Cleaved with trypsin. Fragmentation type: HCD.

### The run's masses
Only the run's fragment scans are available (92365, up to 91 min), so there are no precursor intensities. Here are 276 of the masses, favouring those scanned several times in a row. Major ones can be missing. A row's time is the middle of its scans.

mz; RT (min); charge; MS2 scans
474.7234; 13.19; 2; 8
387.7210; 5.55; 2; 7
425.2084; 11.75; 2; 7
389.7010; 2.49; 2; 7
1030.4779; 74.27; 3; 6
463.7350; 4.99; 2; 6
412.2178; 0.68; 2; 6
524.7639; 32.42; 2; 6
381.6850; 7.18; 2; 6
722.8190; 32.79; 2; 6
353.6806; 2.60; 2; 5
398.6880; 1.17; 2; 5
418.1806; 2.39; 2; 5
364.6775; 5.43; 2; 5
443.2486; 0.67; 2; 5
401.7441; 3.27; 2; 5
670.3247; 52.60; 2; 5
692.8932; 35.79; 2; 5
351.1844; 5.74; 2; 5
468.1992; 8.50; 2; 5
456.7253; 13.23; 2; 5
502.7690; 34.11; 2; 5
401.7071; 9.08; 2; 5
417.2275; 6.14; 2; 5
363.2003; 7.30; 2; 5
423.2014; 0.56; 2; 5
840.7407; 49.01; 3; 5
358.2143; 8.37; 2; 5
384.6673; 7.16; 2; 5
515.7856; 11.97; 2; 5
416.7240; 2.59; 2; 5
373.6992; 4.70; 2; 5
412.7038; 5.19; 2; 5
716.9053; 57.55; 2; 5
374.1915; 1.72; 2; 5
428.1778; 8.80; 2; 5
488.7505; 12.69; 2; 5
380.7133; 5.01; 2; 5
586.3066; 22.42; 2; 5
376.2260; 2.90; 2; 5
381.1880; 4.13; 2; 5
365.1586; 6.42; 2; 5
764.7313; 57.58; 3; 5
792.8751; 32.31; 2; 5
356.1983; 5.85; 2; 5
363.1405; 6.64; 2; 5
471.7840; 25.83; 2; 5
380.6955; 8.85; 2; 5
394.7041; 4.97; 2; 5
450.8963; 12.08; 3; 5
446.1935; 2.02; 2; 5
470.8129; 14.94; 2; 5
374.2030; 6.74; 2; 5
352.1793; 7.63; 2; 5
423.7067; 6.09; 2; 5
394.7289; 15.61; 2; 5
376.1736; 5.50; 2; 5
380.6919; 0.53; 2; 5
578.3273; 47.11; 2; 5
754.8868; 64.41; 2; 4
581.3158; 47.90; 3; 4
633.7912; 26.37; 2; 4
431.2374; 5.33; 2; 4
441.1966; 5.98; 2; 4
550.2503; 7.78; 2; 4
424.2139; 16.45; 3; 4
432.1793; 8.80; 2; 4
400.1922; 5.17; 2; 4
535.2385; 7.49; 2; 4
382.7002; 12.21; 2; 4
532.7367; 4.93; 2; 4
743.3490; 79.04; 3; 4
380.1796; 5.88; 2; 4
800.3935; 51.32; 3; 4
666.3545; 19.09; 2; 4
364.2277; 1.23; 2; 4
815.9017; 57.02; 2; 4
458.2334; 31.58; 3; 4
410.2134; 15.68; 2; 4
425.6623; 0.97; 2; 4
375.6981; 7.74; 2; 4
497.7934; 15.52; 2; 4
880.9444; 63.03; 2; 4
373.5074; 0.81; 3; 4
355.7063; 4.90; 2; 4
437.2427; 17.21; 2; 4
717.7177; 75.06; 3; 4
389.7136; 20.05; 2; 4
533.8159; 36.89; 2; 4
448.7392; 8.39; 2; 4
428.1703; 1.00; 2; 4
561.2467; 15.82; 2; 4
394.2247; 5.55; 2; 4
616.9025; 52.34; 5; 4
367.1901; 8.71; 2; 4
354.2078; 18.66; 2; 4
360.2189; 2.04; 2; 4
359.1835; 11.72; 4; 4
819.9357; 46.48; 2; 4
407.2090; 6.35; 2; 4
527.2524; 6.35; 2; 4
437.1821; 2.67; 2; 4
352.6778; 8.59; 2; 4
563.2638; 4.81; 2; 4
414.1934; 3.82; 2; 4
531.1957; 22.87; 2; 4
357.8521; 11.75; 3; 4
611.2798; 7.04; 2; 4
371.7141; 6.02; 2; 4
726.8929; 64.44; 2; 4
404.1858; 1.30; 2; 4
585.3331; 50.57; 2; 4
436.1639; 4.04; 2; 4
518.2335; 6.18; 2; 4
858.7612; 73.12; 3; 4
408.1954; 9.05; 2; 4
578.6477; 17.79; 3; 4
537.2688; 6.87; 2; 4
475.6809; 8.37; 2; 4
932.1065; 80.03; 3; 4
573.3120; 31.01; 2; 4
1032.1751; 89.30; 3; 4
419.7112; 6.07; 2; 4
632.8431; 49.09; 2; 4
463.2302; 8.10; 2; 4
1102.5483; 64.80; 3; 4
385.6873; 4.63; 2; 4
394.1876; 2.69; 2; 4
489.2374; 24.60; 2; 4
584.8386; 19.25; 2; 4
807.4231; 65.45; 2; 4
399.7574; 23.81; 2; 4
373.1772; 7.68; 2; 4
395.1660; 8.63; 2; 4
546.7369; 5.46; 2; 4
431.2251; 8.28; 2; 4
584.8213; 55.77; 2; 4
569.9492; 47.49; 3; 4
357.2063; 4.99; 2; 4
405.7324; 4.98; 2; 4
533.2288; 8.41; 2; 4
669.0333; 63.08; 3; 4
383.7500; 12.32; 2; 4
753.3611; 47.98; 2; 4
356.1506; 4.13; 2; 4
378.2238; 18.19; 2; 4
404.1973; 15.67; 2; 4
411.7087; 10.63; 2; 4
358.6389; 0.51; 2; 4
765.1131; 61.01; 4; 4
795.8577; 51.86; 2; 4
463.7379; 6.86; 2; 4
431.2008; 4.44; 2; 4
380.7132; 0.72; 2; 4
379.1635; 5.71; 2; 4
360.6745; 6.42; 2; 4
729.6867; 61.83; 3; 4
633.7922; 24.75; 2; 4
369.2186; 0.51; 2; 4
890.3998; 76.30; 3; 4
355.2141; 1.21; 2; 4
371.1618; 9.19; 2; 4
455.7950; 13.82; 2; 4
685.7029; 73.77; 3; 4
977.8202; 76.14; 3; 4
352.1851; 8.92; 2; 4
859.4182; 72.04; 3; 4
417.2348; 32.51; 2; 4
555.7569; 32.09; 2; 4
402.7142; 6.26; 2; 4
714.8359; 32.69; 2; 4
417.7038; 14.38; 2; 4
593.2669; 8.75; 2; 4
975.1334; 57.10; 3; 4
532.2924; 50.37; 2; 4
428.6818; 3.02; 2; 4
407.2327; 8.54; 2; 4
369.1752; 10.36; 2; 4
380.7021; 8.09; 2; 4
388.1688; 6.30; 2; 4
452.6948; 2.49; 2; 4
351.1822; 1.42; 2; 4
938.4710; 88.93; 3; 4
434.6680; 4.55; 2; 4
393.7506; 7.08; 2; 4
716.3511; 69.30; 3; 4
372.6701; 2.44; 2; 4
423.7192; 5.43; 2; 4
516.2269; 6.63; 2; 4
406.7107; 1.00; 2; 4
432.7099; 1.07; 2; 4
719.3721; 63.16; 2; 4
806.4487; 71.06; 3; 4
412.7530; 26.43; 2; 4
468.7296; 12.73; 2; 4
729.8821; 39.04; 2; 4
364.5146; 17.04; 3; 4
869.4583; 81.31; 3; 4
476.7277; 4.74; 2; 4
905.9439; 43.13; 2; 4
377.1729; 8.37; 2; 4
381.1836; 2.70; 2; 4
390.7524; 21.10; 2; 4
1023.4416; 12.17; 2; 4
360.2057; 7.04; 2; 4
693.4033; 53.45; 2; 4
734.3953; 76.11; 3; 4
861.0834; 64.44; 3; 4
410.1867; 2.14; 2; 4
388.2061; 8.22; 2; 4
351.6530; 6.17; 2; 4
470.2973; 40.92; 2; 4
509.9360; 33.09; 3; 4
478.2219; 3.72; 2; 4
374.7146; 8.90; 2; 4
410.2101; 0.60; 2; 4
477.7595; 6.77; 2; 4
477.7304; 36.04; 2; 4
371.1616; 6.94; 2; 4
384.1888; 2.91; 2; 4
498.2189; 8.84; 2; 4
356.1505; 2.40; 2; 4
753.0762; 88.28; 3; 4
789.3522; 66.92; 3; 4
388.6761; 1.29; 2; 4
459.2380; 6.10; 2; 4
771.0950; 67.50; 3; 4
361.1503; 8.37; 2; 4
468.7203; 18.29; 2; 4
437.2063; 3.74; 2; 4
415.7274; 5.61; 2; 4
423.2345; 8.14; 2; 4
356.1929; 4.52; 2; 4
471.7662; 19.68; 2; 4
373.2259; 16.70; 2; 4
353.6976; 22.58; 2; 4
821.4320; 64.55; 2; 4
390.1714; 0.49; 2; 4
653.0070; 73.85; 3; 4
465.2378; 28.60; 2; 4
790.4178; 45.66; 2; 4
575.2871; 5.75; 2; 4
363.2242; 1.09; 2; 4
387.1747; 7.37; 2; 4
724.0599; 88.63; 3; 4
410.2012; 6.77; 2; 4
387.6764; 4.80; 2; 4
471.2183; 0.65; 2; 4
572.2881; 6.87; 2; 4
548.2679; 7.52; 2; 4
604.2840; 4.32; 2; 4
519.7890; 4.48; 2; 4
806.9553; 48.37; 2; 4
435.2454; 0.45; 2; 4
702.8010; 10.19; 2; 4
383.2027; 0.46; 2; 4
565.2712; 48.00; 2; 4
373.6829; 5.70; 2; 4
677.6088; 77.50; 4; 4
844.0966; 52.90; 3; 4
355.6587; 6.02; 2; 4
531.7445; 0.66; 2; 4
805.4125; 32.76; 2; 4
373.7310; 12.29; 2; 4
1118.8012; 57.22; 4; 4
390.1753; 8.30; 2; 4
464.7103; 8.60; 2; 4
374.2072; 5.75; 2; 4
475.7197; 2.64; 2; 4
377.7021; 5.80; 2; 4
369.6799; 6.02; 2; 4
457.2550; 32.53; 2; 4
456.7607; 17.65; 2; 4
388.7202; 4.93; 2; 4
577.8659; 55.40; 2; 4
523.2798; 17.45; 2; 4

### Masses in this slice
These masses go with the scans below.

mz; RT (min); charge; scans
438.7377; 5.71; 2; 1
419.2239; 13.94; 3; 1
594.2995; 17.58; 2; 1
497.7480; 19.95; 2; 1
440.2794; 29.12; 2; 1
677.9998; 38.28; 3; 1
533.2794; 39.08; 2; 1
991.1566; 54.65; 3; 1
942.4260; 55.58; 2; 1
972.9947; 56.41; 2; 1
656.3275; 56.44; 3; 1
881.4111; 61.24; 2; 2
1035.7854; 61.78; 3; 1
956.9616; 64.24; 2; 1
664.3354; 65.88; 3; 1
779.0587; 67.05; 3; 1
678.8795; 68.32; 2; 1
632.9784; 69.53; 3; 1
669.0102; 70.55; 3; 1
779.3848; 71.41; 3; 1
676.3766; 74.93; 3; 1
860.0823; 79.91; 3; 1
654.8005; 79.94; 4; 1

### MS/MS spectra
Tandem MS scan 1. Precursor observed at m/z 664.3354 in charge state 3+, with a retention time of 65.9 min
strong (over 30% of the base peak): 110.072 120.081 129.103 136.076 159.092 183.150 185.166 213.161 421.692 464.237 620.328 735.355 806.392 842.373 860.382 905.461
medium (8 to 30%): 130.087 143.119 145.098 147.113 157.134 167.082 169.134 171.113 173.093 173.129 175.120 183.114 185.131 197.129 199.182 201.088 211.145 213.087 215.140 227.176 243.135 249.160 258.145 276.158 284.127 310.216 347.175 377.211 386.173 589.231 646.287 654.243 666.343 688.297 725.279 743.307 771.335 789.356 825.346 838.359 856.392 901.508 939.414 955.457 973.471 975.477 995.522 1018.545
First choice: QMAEEVTALLVADGVSTEK
Conf.: very strong
Peaks accounted for:
y1: 147.113
y2: 276.158
y4: 464.237
y6: 620.328
y7: 735.355
y8: 806.392
y9: 905.461
y10: 1018.545
b5: 589.231
b6: 688.297
b7: 789.356
b8: 860.382
b9: 973.471
y1-H2O: 129.103
y1-NH3: 130.087
y2-H2O: 258.145
b7-H2O: 771.335
b8-H2O: 842.373
b9-H2O: 955.457

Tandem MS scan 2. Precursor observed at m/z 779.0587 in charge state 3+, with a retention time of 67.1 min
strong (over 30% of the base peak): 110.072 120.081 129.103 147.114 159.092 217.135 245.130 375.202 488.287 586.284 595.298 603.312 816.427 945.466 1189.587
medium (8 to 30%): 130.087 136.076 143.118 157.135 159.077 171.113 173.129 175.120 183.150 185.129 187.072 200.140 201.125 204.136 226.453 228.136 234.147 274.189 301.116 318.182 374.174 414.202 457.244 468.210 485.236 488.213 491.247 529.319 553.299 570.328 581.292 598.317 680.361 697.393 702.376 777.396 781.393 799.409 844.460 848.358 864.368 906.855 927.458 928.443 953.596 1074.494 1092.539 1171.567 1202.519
First choice: LAGENIVFASGSPFENVDLGNGK
Conf.: very strong
Peaks accounted for:
y1: 147.114
y2: 204.136
y3: 318.182
y4: 375.202
y5: 488.287
y6: 603.312
y7: 702.376
y8: 816.427
y9: 945.466
y10: 1092.539
y11: 1189.587
y11 2+: 595.298
b2: 185.129
b5: 485.236
b6: 598.317
b7: 697.393
b8: 844.460
y1-H2O: 129.103
y1-NH3: 130.087
y6-NH3: 586.284
y8-NH3: 799.409
y9-H2O: 927.458
y9-NH3: 928.443
y11-H2O: 1171.567
b5-NH3: 468.210
b6-NH3: 581.292
b7-NH3: 680.361
a2: 157.135
a5: 457.244
a6: 570.328
int LG-CO: 143.118
int AS: 159.077
int LG: 171.113
int GE: 187.072
int NI-CO: 200.140
int PF-CO: 217.135
int NI: 228.136
int PF: 245.130
int GEN: 301.116
int PFE: 374.174
int GENI: 414.202
int PFEN: 488.213
imm(F): 120.081

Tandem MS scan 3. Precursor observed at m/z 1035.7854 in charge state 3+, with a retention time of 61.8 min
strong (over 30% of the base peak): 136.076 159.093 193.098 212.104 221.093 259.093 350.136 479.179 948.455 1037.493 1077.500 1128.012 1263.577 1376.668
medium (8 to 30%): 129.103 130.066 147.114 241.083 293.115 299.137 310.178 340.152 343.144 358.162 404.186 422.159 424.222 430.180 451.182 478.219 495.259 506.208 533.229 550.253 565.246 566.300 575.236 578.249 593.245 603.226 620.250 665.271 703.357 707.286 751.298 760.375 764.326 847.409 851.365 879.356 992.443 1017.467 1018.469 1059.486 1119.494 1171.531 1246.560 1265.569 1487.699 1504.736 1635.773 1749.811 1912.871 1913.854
First choice: GYEEVWSPNMYNMQLWETSGHAANYK
Conf.: very strong
Peaks accounted for:
y1: 147.114
y2: 310.178
y3: 424.222
y4: 495.259
y5: 566.300
y6: 703.357
y7: 760.375
y8: 847.409
y9: 948.455
y10: 1077.500
y11: 1263.577
y12: 1376.668
y13: 1504.736
y14: 1635.773
y15: 1749.811
y16: 1912.871
y19 2+: 1128.012
y20 2+: 1171.531
b2: 221.093
b3: 350.136
b4: 479.179
b5: 578.249
b6: 764.326
b7: 851.365
y1-H2O: 129.103
y10-H2O: 1059.486
y11-NH3: 1246.560
y13-NH3: 1487.699
y19-NH3 2+: 1119.494
a2: 193.098
a4: 451.182
a5: 550.253
int PN: 212.104
int EE-H2O: 241.083
int EE: 259.093
int YE: 293.115
int SPN: 299.137
int EEV-H2O: 340.152
int PNM: 343.144
int EEV: 358.162
int YEE: 422.159
int SPNM: 430.180
int PNMY: 506.208
int PNMYN: 620.250
int PNMYNM: 751.298
imm(Y): 136.076
imm(W): 159.093

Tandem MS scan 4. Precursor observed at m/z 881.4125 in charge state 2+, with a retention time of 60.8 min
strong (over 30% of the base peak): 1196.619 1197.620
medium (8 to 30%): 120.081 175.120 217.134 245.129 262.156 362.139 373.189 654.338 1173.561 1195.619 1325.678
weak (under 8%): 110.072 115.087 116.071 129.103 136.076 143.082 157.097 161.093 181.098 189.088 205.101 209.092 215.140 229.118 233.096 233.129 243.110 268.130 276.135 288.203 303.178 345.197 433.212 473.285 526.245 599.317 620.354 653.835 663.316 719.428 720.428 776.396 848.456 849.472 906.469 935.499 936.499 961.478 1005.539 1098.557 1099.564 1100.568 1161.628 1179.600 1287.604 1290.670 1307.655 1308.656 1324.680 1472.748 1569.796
First choice: TMEINPDNGIMEELR
Conf.: strong
Peaks accounted for:
y1: 175.120
y2: 288.203
y8: 961.478
y10: 1173.561
y11: 1287.604
b2: 233.096
b3: 362.139
a2: 205.101
Probable second peptide in the scan: VENQEGVVNFDEILR (2+, m/z 880.95): b2 229.118, y7 906.469, y8 1005.539, y10 1161.628, y11 1290.670

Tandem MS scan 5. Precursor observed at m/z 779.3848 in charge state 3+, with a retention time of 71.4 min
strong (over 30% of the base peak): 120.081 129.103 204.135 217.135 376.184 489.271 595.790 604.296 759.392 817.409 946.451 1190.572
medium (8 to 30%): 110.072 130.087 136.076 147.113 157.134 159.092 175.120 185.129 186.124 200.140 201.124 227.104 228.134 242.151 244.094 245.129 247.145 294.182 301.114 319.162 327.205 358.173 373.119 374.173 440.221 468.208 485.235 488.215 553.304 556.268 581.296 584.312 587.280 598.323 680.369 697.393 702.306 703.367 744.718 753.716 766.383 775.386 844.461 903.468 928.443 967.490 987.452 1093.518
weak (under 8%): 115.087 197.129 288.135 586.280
Compared with scan 2, this peptide measures about 0.98 Da heavier. Recurring here: scan 2's b2, b5, b6, b7, b8, y1 and y2. Shifted by that mass: that scan's y3 to 319.162, y4 to 376.184, y5 to 489.271, y6 to 604.296, y7 to 703.367.
First choice: LAGENIVFASGSPFENVDLGN(+0.98)GK
Conf.: very strong
Peaks accounted for:
y1: 147.113
y2: 204.135
y3: 319.162
y4: 376.184
y5: 489.271
y6: 604.296
y7: 703.367
y8: 817.409
y9: 946.451
y10: 1093.518
y11: 1190.572
y11 2+: 595.790
b2: 185.129
b3: 242.151
b5: 485.235
b6: 598.323
b7: 697.393
b8: 844.461
y1-H2O: 129.103
y1-NH3: 130.087
y2-H2O: 186.124
y4-H2O: 358.173
y6-H2O: 586.280
y9-H2O: 928.443
y11-NH3 2+: 587.280
b5-NH3: 468.208
b6-NH3: 581.296
b7-NH3: 680.369
a2: 157.134
int NI-CO: 200.140
int PF-CO: 217.135
int NI: 228.134
int EN: 244.094
int PF: 245.129
int VF: 247.145
int GEN: 301.114
int NIV: 327.205
int PFE: 374.173
int PFEN: 488.215
imm(F): 120.081

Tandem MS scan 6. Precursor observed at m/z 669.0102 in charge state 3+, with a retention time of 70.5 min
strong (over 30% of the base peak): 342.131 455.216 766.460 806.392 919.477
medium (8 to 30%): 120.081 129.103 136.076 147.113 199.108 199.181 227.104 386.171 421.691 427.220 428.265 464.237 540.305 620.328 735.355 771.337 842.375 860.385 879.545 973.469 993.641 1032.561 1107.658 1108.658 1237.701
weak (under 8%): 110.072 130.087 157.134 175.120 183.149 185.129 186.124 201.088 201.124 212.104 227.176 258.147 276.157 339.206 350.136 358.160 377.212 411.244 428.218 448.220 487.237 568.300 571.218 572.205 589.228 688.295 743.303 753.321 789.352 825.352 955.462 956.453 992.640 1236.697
First choice: unknown

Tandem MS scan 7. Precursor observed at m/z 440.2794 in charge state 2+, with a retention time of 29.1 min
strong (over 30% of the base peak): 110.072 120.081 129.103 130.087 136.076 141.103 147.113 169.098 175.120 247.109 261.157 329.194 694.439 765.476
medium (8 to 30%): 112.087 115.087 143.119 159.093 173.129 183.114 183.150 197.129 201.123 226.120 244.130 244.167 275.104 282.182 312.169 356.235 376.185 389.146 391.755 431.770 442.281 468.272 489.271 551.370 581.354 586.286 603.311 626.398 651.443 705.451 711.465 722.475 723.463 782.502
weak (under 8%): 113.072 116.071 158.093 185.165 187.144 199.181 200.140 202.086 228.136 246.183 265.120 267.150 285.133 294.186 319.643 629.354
First choice: PALLRPGR
Conf.: strong
Peaks accounted for:
y1: 175.120
y3: 329.194
y6: 711.465
y6 2+: 356.235
y7: 782.502
y7 2+: 391.755
b2: 169.098
b3: 282.182
b5: 551.370
y1-NH3: 158.093
y3-NH3: 312.169
y4-NH3: 468.272
y5-NH3: 581.354
y6-NH3: 694.439
y7-NH3: 765.476
a2: 141.103
parent-NH3 2+: 431.770
imm(R-NH3): 112.087

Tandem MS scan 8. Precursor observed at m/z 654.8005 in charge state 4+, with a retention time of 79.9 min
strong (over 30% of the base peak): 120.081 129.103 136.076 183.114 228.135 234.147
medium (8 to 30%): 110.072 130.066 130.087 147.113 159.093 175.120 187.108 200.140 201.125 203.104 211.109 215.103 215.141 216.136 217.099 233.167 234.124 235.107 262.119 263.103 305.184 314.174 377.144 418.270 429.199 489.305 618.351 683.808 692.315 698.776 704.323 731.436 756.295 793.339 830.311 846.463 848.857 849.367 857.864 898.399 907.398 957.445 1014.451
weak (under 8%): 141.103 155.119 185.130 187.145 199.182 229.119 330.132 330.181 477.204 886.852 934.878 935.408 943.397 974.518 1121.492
First choice: LNFDVDVVESDWGQGADLEALASK + a calcium ion in place of two protons (+37.947 Da) (site open)
Conf.: strong
Peaks accounted for:
y1: 147.113
y2: 234.147
y3: 305.184
y4: 418.270
y5: 489.305
y6: 618.351
y7: 731.436
y8: 846.463
y10: 974.518
y15 2+: 793.339
y16 2+: 857.864
y17 2+: 907.398
y19 2+: 1014.451
y21 2+: 1121.492
b2: 228.135
b6: 704.323
y1-H2O: 129.103
y1-NH3: 130.087
y2-H2O: 216.136
y4-NH3 2+: 201.125
y16-H2O 2+: 848.857
y16-NH3 2+: 849.367
y17-H2O 2+: 898.399
b2-NH3: 211.109
a2: 200.140
int AL: 185.130
int DV-CO: 187.108
int DV: 215.103
int VE: 229.119
int NF-CO: 234.124
int FD-CO: 235.107
int NF: 262.119
int FD: 263.103
int VDV: 314.174
int DVD: 330.132
int NFD: 377.144
int DVDV: 429.199
imm(F): 120.081
imm(W): 159.093

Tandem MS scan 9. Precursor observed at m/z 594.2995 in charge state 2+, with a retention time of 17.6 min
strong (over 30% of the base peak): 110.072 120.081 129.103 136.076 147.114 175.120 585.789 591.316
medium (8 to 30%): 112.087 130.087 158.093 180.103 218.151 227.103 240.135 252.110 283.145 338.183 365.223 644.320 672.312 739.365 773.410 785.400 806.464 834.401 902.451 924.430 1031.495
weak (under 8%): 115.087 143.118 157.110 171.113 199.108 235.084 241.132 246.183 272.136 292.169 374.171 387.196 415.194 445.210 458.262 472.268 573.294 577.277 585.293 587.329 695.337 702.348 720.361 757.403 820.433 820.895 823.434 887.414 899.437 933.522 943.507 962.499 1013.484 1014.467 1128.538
First choice: REEWALNNR
Conf.: very strong
Peaks accounted for:
y1: 175.120
y5: 587.329
y6: 773.410
y7: 902.451
y8: 1031.495
b3: 415.194
b5: 672.312
b6: 785.400
b7: 899.437
b8: 1013.484
y1-H2O: 157.110
y1-NH3: 158.093
y2-NH3: 272.136
y8-NH3: 1014.467
a3: 387.196
a5: 644.320
a6: 757.403
parent-H2O 2+: 585.293
parent-NH3 2+: 585.789
imm(R-NH3): 112.087

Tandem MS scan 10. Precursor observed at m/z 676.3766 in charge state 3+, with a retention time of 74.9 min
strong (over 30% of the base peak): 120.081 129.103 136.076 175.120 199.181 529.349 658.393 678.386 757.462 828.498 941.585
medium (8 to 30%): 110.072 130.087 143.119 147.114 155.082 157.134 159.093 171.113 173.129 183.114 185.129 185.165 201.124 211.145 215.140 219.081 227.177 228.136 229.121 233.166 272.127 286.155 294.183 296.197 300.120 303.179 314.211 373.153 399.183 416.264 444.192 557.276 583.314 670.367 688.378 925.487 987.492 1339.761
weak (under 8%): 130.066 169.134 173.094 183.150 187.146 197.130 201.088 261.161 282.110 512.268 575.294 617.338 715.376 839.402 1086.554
First choice: IISMATAPSDVLAVELLQR
Conf.: very strong
Peaks accounted for:
y1: 175.120
y2: 303.179
y3: 416.264
y4: 529.349
y5: 658.393
y6: 757.462
y7: 828.498
y8: 941.585
y12: 1339.761
b2: 227.177
b3: 314.211
b6: 617.338
b7: 688.378
b10: 987.492
b11: 1086.554
y2-NH3: 286.155
b3-H2O: 296.197
a2: 199.181
int AV-CO: 143.119
int AT-H2O: 155.082
int LA-CO: 157.134
int AV: 171.113
int AT: 173.094
int IS-CO: 173.129
int IS-H2O: 183.114
int LA: 185.129
int IS: 201.124
int SM: 219.081
int VE: 229.121
int PSD-H2O: 282.110
int PSD: 300.120
int PSDVLA: 583.314

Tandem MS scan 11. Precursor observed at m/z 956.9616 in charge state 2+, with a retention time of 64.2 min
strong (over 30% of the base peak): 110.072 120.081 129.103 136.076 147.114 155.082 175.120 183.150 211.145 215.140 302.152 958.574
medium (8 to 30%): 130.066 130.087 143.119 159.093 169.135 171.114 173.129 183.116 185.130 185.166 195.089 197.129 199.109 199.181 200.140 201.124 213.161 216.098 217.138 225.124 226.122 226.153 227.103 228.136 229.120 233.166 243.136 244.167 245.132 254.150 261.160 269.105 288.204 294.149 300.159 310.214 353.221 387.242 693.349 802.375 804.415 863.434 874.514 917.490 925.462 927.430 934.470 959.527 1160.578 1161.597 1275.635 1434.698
First choice: PGFLGGSADLASSNMTLM(+15.99)K
Conf.: moderate
Other possibilities: PGFLGGSADLASSNM(+15.99)TLMK [very weak]
The doubt is over which residue is modified.
Fragments explained for the leading candidate:
y1: 147.114
y2: 294.149
y8: 927.430
b2: 155.082
b3: 302.152
b9: 802.375
b13: 1160.578
y1-H2O: 129.103
y1-NH3: 130.087
y8-CH4SO: 863.434
y9-CH4SO: 934.470
y15-CH4SO: 1434.698
int GSA: 216.098
int LGG: 228.136
int ADL: 300.159
imm(F): 120.081

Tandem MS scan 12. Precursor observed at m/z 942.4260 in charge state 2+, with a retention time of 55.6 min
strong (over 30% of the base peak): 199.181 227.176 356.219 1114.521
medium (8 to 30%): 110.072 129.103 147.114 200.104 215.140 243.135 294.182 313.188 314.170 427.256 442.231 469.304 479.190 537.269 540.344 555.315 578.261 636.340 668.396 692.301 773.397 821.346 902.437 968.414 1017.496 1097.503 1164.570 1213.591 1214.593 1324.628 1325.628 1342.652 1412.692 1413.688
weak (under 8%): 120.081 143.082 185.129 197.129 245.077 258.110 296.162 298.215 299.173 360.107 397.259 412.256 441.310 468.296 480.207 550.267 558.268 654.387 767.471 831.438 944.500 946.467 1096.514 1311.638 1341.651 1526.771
First choice: AADEDAFFADYAEAHLK
Conf.: strong
Peaks accounted for:
y1: 147.114
y3: 397.259
y4: 468.296
y7: 831.438
y8: 946.467
y9: 1017.496
y10: 1164.570
y11: 1311.638
b2: 143.082
b3: 258.110
y1-H2O: 129.103
imm(H): 110.072
imm(F): 120.081

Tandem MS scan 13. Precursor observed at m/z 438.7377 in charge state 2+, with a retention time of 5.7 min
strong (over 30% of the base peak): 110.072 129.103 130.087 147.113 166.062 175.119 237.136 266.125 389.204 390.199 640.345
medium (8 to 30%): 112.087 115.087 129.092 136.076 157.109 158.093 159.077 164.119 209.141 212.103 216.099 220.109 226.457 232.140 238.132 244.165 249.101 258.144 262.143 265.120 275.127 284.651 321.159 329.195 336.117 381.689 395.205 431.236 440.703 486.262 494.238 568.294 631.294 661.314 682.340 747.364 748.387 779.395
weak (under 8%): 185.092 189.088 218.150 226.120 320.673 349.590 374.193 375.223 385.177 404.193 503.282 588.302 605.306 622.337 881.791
First choice: VHHQLDK
Conf.: strong
Peaks accounted for:
y1: 147.113
y2: 262.143
y3: 375.223
y4: 503.282
y5: 640.345
y5 2+: 320.673
y6 2+: 389.204
b2: 237.136
b3: 374.193
y1-H2O: 129.103
y1-NH3: 130.087
y4-NH3: 486.262
y5-H2O: 622.337
a2: 209.141
int HQLD: 494.238
imm(H): 110.072

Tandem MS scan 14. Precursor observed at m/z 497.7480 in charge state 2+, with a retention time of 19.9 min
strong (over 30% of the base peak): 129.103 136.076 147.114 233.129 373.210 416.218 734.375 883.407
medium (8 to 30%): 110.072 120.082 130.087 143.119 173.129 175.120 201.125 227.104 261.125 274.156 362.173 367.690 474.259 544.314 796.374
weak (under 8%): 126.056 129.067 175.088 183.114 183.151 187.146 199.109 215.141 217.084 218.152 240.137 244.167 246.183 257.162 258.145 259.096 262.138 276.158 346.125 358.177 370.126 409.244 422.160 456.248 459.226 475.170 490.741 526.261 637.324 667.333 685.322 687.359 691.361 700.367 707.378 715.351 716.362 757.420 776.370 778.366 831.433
First choice: YPPYTPEK
Conf.: very strong
Peaks accounted for:
y1: 147.114
y2: 276.158
y3: 373.210
y4: 474.259
y5: 637.324
y6: 734.375
y6 2+: 367.690
y7: 831.433
y7 2+: 416.218
b2: 261.125
b3: 358.177
y1-H2O: 129.103
y1-NH3: 130.087
y2-H2O: 258.145
y4-H2O: 456.248
y6-H2O: 716.362
a2: 233.129
int TP: 199.109
int PE: 227.104
int PYT: 362.173
int PPYT: 459.226
int PPYTPE: 685.322
imm(Y): 136.076

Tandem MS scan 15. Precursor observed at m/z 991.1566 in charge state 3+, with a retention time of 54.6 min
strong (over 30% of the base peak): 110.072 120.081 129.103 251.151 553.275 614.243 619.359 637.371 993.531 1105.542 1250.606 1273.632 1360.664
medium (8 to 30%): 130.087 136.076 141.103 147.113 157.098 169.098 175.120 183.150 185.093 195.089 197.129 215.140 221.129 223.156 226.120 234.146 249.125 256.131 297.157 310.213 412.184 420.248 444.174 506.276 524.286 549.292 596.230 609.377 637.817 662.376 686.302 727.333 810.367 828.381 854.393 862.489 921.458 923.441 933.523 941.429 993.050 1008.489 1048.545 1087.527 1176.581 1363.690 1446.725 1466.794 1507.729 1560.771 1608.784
First choice: HITATLPQADSDITFSPAPSGSDLESVSK
Conf.: very strong
Peaks accounted for:
y1: 147.113
y2: 234.146
y4: 420.248
y5: 549.292
y6: 662.376
y9: 921.458
y10: 1008.489
y11: 1105.542
y11 2+: 553.275
y12: 1176.581
y13: 1273.632
y14: 1360.664
y15: 1507.729
y16: 1608.784
b2: 251.151
b5: 524.286
b6: 637.371
b8: 862.489
b9: 933.523
b10: 1048.545
b12: 1250.606
b13: 1363.690
y1-H2O: 129.103
y1-NH3: 130.087
y11-H2O: 1087.527
b5-H2O: 506.276
b6-H2O: 619.359
b14-H2O: 1446.725
a2: 223.156
a6: 609.377
int PA-CO: 141.103
int SP-CO: 157.098
int PA: 169.098
int SP: 185.093
int IT-H2O: 197.129
int IT: 215.140
int TF-CO: 221.129
int PQ: 226.120
int TF: 249.125
int SPA: 256.131
int PQA: 297.157
int PQAD: 412.184
int PSGSD: 444.174
int PQADSD: 614.243
imm(H): 110.072
imm(F): 120.081

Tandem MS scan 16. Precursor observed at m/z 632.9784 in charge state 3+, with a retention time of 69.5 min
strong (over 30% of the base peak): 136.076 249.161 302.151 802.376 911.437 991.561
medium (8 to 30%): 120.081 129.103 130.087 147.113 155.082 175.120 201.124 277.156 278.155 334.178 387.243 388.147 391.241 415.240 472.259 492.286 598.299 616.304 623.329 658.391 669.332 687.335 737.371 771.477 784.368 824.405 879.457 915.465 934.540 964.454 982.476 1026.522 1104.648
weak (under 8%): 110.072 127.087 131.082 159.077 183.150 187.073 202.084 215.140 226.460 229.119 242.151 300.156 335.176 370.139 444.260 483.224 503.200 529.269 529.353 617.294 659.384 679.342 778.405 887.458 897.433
First choice: PGFLGGSADLASSNMTLMK
Conf.: very strong
Peaks accounted for:
y1: 147.113
y2: 278.155
y3: 391.241
y4: 492.286
y5: 623.329
y6: 737.371
y7: 824.405
y8: 911.437
y9: 982.476
b2: 155.082
b3: 302.151
b4: 415.240
b5: 472.259
b9: 802.376
b10: 915.465
y1-H2O: 129.103
y1-NH3: 130.087
y9-H2O: 964.454
y9-NH3 2+: 483.224
b7-H2O: 598.299
b8-H2O: 669.332
b9-H2O: 784.368
a2: 127.087
a4: 387.243
a5: 444.260
int SA-CO: 131.082
int SA: 159.077
int AD: 187.073
int DL-CO: 201.124
int SN: 202.084
int TL: 215.140
int DL: 229.119
int ADL: 300.156
imm(F): 120.081

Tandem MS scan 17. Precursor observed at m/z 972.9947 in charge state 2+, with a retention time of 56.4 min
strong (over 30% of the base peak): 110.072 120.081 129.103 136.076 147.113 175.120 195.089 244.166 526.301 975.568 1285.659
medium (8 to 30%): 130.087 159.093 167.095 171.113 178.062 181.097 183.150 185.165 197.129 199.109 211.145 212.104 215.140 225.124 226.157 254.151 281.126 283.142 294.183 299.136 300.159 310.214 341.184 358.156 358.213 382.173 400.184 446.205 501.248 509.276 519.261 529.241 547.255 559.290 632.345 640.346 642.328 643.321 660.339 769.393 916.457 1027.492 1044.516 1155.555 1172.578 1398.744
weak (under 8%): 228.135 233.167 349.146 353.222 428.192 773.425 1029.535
First choice: TPNSFILQQFENPANPK
Conf.: very strong
Peaks accounted for:
y1: 147.113
y2: 244.166
y3: 358.213
y5: 526.301
y6: 640.346
y7: 769.393
y8: 916.457
y9: 1044.516
y10: 1172.578
y11: 1285.659
y12: 1398.744
b2: 199.109
b4: 400.184
b5: 547.255
b6: 660.339
b7: 773.425
b9: 1029.535
y1-H2O: 129.103
y1-NH3: 130.087
y2-H2O: 226.157
y3-NH3: 341.184
y5-NH3: 509.276
y9-NH3: 1027.492
y10-NH3: 1155.555
b2-H2O: 181.097
b4-H2O: 382.173
b5-H2O: 529.241
b6-H2O: 642.328
a2: 171.113
a5: 519.261
a6: 632.345
int PN: 212.104
int PNS-H2O: 281.126
int NPA: 283.142
int PNS: 299.136
int PNSF: 446.205
int PNSFI: 559.290
imm(F): 120.081

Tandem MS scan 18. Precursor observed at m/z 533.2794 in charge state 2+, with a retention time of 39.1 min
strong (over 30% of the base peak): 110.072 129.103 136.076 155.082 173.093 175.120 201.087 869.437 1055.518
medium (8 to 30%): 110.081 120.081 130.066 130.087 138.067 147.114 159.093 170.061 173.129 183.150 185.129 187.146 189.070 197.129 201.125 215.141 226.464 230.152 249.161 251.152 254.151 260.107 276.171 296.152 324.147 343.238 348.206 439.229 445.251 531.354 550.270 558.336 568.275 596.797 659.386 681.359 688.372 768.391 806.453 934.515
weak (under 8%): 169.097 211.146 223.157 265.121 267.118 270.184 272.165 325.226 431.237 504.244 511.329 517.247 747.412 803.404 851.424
First choice: MGAFTLGVNR
Conf.: very strong
Peaks accounted for:
y1: 175.120
y4: 445.251
y5: 558.336
y6: 659.386
y7: 806.453
y9: 934.515
b2: 189.070
b3: 260.107
imm(F): 120.081

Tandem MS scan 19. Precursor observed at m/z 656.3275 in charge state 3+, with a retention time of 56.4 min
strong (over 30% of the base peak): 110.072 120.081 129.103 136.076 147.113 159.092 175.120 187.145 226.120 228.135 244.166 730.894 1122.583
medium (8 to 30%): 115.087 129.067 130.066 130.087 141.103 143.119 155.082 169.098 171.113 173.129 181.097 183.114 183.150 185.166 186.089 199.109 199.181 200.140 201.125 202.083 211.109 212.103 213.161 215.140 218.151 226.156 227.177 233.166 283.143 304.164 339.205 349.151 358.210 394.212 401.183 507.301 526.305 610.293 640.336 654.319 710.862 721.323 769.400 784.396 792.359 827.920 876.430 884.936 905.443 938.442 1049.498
Relative to scan 17, this peptide measures about 21.99 Da heavier. The peaks in common include scan 17's b2, y1, y2, y3, y5 and y6. Shifted by that mass: scan 17's y8 to 938.442.
First choice: TPNSFILQQFENPANPK and a sodium ion in place of a proton (+21.982 Da), position not fixed by the fragments
Conf.: strong
Peaks accounted for:
y1: 147.113
y2: 244.166
y3: 358.210
y5: 526.305
y6: 640.336
y8: 938.442
y11 2+: 654.319
y12 2+: 710.862
y13 2+: 784.396
y14 2+: 827.920
y15 2+: 884.936
b2: 199.109
y1-H2O: 129.103
y1-NH3: 130.087
y2-H2O: 226.156
y15-NH3 2+: 876.430
b2-H2O: 181.097
a2: 171.113
int NPA: 283.143
int NSF: 349.151
imm(F): 120.081

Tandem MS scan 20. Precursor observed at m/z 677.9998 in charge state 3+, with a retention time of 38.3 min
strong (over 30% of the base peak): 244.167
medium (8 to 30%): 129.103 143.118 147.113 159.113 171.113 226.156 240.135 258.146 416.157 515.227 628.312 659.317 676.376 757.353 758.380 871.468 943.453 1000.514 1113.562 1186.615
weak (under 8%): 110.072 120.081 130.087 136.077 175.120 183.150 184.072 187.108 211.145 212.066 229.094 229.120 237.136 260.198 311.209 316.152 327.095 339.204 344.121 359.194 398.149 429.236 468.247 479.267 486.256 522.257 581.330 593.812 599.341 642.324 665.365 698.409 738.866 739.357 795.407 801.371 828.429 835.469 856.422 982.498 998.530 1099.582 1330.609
First choice: NNDVLSEEITERDEGALK
Conf.: strong
Peaks accounted for:
y1: 147.113
y2: 260.198
y13 2+: 738.866
y14 2+: 795.407
b2: 229.094
b3: 344.121
b17 2+: 943.453
y1-H2O: 129.103
y1-NH3: 130.087
y9-H2O: 1000.514
b2-NH3: 212.066
b3-NH3: 327.095

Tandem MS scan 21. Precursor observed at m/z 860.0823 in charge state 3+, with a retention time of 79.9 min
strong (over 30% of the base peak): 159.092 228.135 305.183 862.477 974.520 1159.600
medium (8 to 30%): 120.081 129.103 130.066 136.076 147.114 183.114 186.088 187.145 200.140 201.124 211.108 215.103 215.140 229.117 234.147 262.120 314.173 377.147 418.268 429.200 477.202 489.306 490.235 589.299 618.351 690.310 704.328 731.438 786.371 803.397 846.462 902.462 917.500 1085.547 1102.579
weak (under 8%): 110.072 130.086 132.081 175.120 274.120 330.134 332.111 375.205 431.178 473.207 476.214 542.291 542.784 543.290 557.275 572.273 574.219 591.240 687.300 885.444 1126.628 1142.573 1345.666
Compared with scan 8, this peptide measures about 37.95 Da lighter. The peaks in common include scan 8's y2, y3, y4, y5, y6, y7, y8 and y10.
First choice: LNFDVDVVESDWGQGADLEALASK
Conf.: very strong
Peaks accounted for:
y1: 147.114
y2: 234.147
y3: 305.183
y4: 418.268
y5: 489.306
y6: 618.351
y7: 731.438
y8: 846.462
y9: 917.500
y10: 974.520
y11: 1102.579
y12: 1159.600
b2: 228.135
b3: 375.205
b4: 490.235
b5: 589.299
b6: 704.328
b7: 803.397
b8: 902.462
y1-H2O: 129.103
y1-NH3: 130.086
y4-NH3 2+: 201.124
y11-NH3: 1085.547
y11-H2O 2+: 542.784
y12-NH3: 1142.573
b2-NH3: 211.108
b4-NH3: 473.207
b5-NH3: 572.273
b6-NH3: 687.300
b7-NH3: 786.371
b8-NH3: 885.444
a2: 200.140
int GQ: 186.088
int DV: 215.103
int NF: 262.120
int VDV: 314.173
int DVD: 330.134
int ESD: 332.111
int NFD: 377.147
int DVDV: 429.200
int VESD: 431.178
int NFDV: 476.214
int FDVD: 477.202
imm(F): 120.081
imm(W): 159.092
y11-H2O 2+ isotope: 543.290

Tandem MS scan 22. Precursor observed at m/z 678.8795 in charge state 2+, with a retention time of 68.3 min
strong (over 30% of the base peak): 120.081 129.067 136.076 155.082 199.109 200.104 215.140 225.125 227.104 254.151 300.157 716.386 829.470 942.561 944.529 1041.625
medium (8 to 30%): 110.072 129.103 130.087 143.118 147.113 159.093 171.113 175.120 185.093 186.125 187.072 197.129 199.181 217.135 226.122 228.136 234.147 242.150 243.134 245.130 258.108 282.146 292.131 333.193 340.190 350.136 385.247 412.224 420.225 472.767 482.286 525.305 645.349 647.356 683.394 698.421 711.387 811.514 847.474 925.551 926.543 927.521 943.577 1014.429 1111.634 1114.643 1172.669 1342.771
First choice: ELGLPSINLWSK
Conf.: very strong
Peaks accounted for:
y1: 147.113
y2: 234.147
y3: 420.225
y5: 647.356
y7: 847.474
y8: 944.529
y8 2+: 472.767
y10: 1114.643
b2: 243.134
b3: 300.157
y1-H2O: 129.103
y1-NH3: 130.087
y7-H2O: 829.470
b2-H2O: 225.125
b3-H2O: 282.146
a2: 215.140
int PSIN: 412.224
int PSINL: 525.305
int PSINLW: 711.387
imm(W): 159.093

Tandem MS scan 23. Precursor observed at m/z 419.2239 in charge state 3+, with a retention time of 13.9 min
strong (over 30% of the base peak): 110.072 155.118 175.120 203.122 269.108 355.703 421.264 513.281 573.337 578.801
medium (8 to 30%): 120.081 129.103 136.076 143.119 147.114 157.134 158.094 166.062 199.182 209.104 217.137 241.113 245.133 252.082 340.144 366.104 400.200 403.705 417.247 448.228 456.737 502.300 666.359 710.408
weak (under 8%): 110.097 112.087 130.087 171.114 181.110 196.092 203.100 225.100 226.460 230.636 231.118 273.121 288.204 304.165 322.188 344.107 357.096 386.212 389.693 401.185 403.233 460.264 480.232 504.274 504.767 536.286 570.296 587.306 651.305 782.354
First choice: VMILSHDRER
Conf.: very strong
Peaks accounted for:
y1: 175.120
y2: 304.165
y3: 460.264
y3 2+: 230.636
y6 2+: 400.200
y7 2+: 456.737
y8 2+: 513.281
y9 2+: 578.801
b2: 231.118
y1-NH3: 158.094
y6-NH3: 782.354
y7-NH3 2+: 448.228
y8-H2O 2+: 504.274
y8-NH3 2+: 504.767
a2: 203.122
imm(H): 110.072
imm(R-NH3): 112.087

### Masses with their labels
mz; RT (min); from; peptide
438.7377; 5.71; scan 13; VHHQLDK
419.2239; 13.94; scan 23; VMILSHDRER
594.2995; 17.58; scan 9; REEWALNNR
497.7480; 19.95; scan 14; YPPYTPEK
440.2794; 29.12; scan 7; PALLRPGR
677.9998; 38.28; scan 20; NNDVLSEEITERDEGALK
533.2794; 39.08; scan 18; MGAFTLGVNR
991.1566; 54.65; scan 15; HITATLPQADSDITFSPAPSGSDLESVSK
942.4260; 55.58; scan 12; AADEDAFFADYAEAHLK
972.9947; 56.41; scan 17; TPNSFILQQFENPANPK
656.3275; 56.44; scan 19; TPNSFILQQFENPANPK plus a sodium ion in place of a proton (+21.982 Da), site not determined
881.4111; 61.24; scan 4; TMEINPDNGIMEELR
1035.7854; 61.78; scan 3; GYEEVWSPNMYNMQLWETSGHAANYK
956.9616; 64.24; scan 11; PGFLGGSADLASSNMTLM(+15.99)K (uncertain)
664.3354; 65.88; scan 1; QMAEEVTALLVADGVSTEK
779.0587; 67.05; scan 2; LAGENIVFASGSPFENVDLGNGK
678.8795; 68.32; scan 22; ELGLPSINLWSK
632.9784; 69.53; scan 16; PGFLGGSADLASSNMTLMK
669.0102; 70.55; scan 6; unassigned
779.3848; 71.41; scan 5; LAGENIVFASGSPFENVDLGN(+0.98)GK
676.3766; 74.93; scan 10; IISMATAPSDVLAVELLQR
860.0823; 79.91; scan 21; LNFDVDVVESDWGQGADLEALASK
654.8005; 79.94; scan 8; LNFDVDVVESDWGQGADLEALASK with a calcium ion in place of two protons (+37.947 Da) (unlocalised)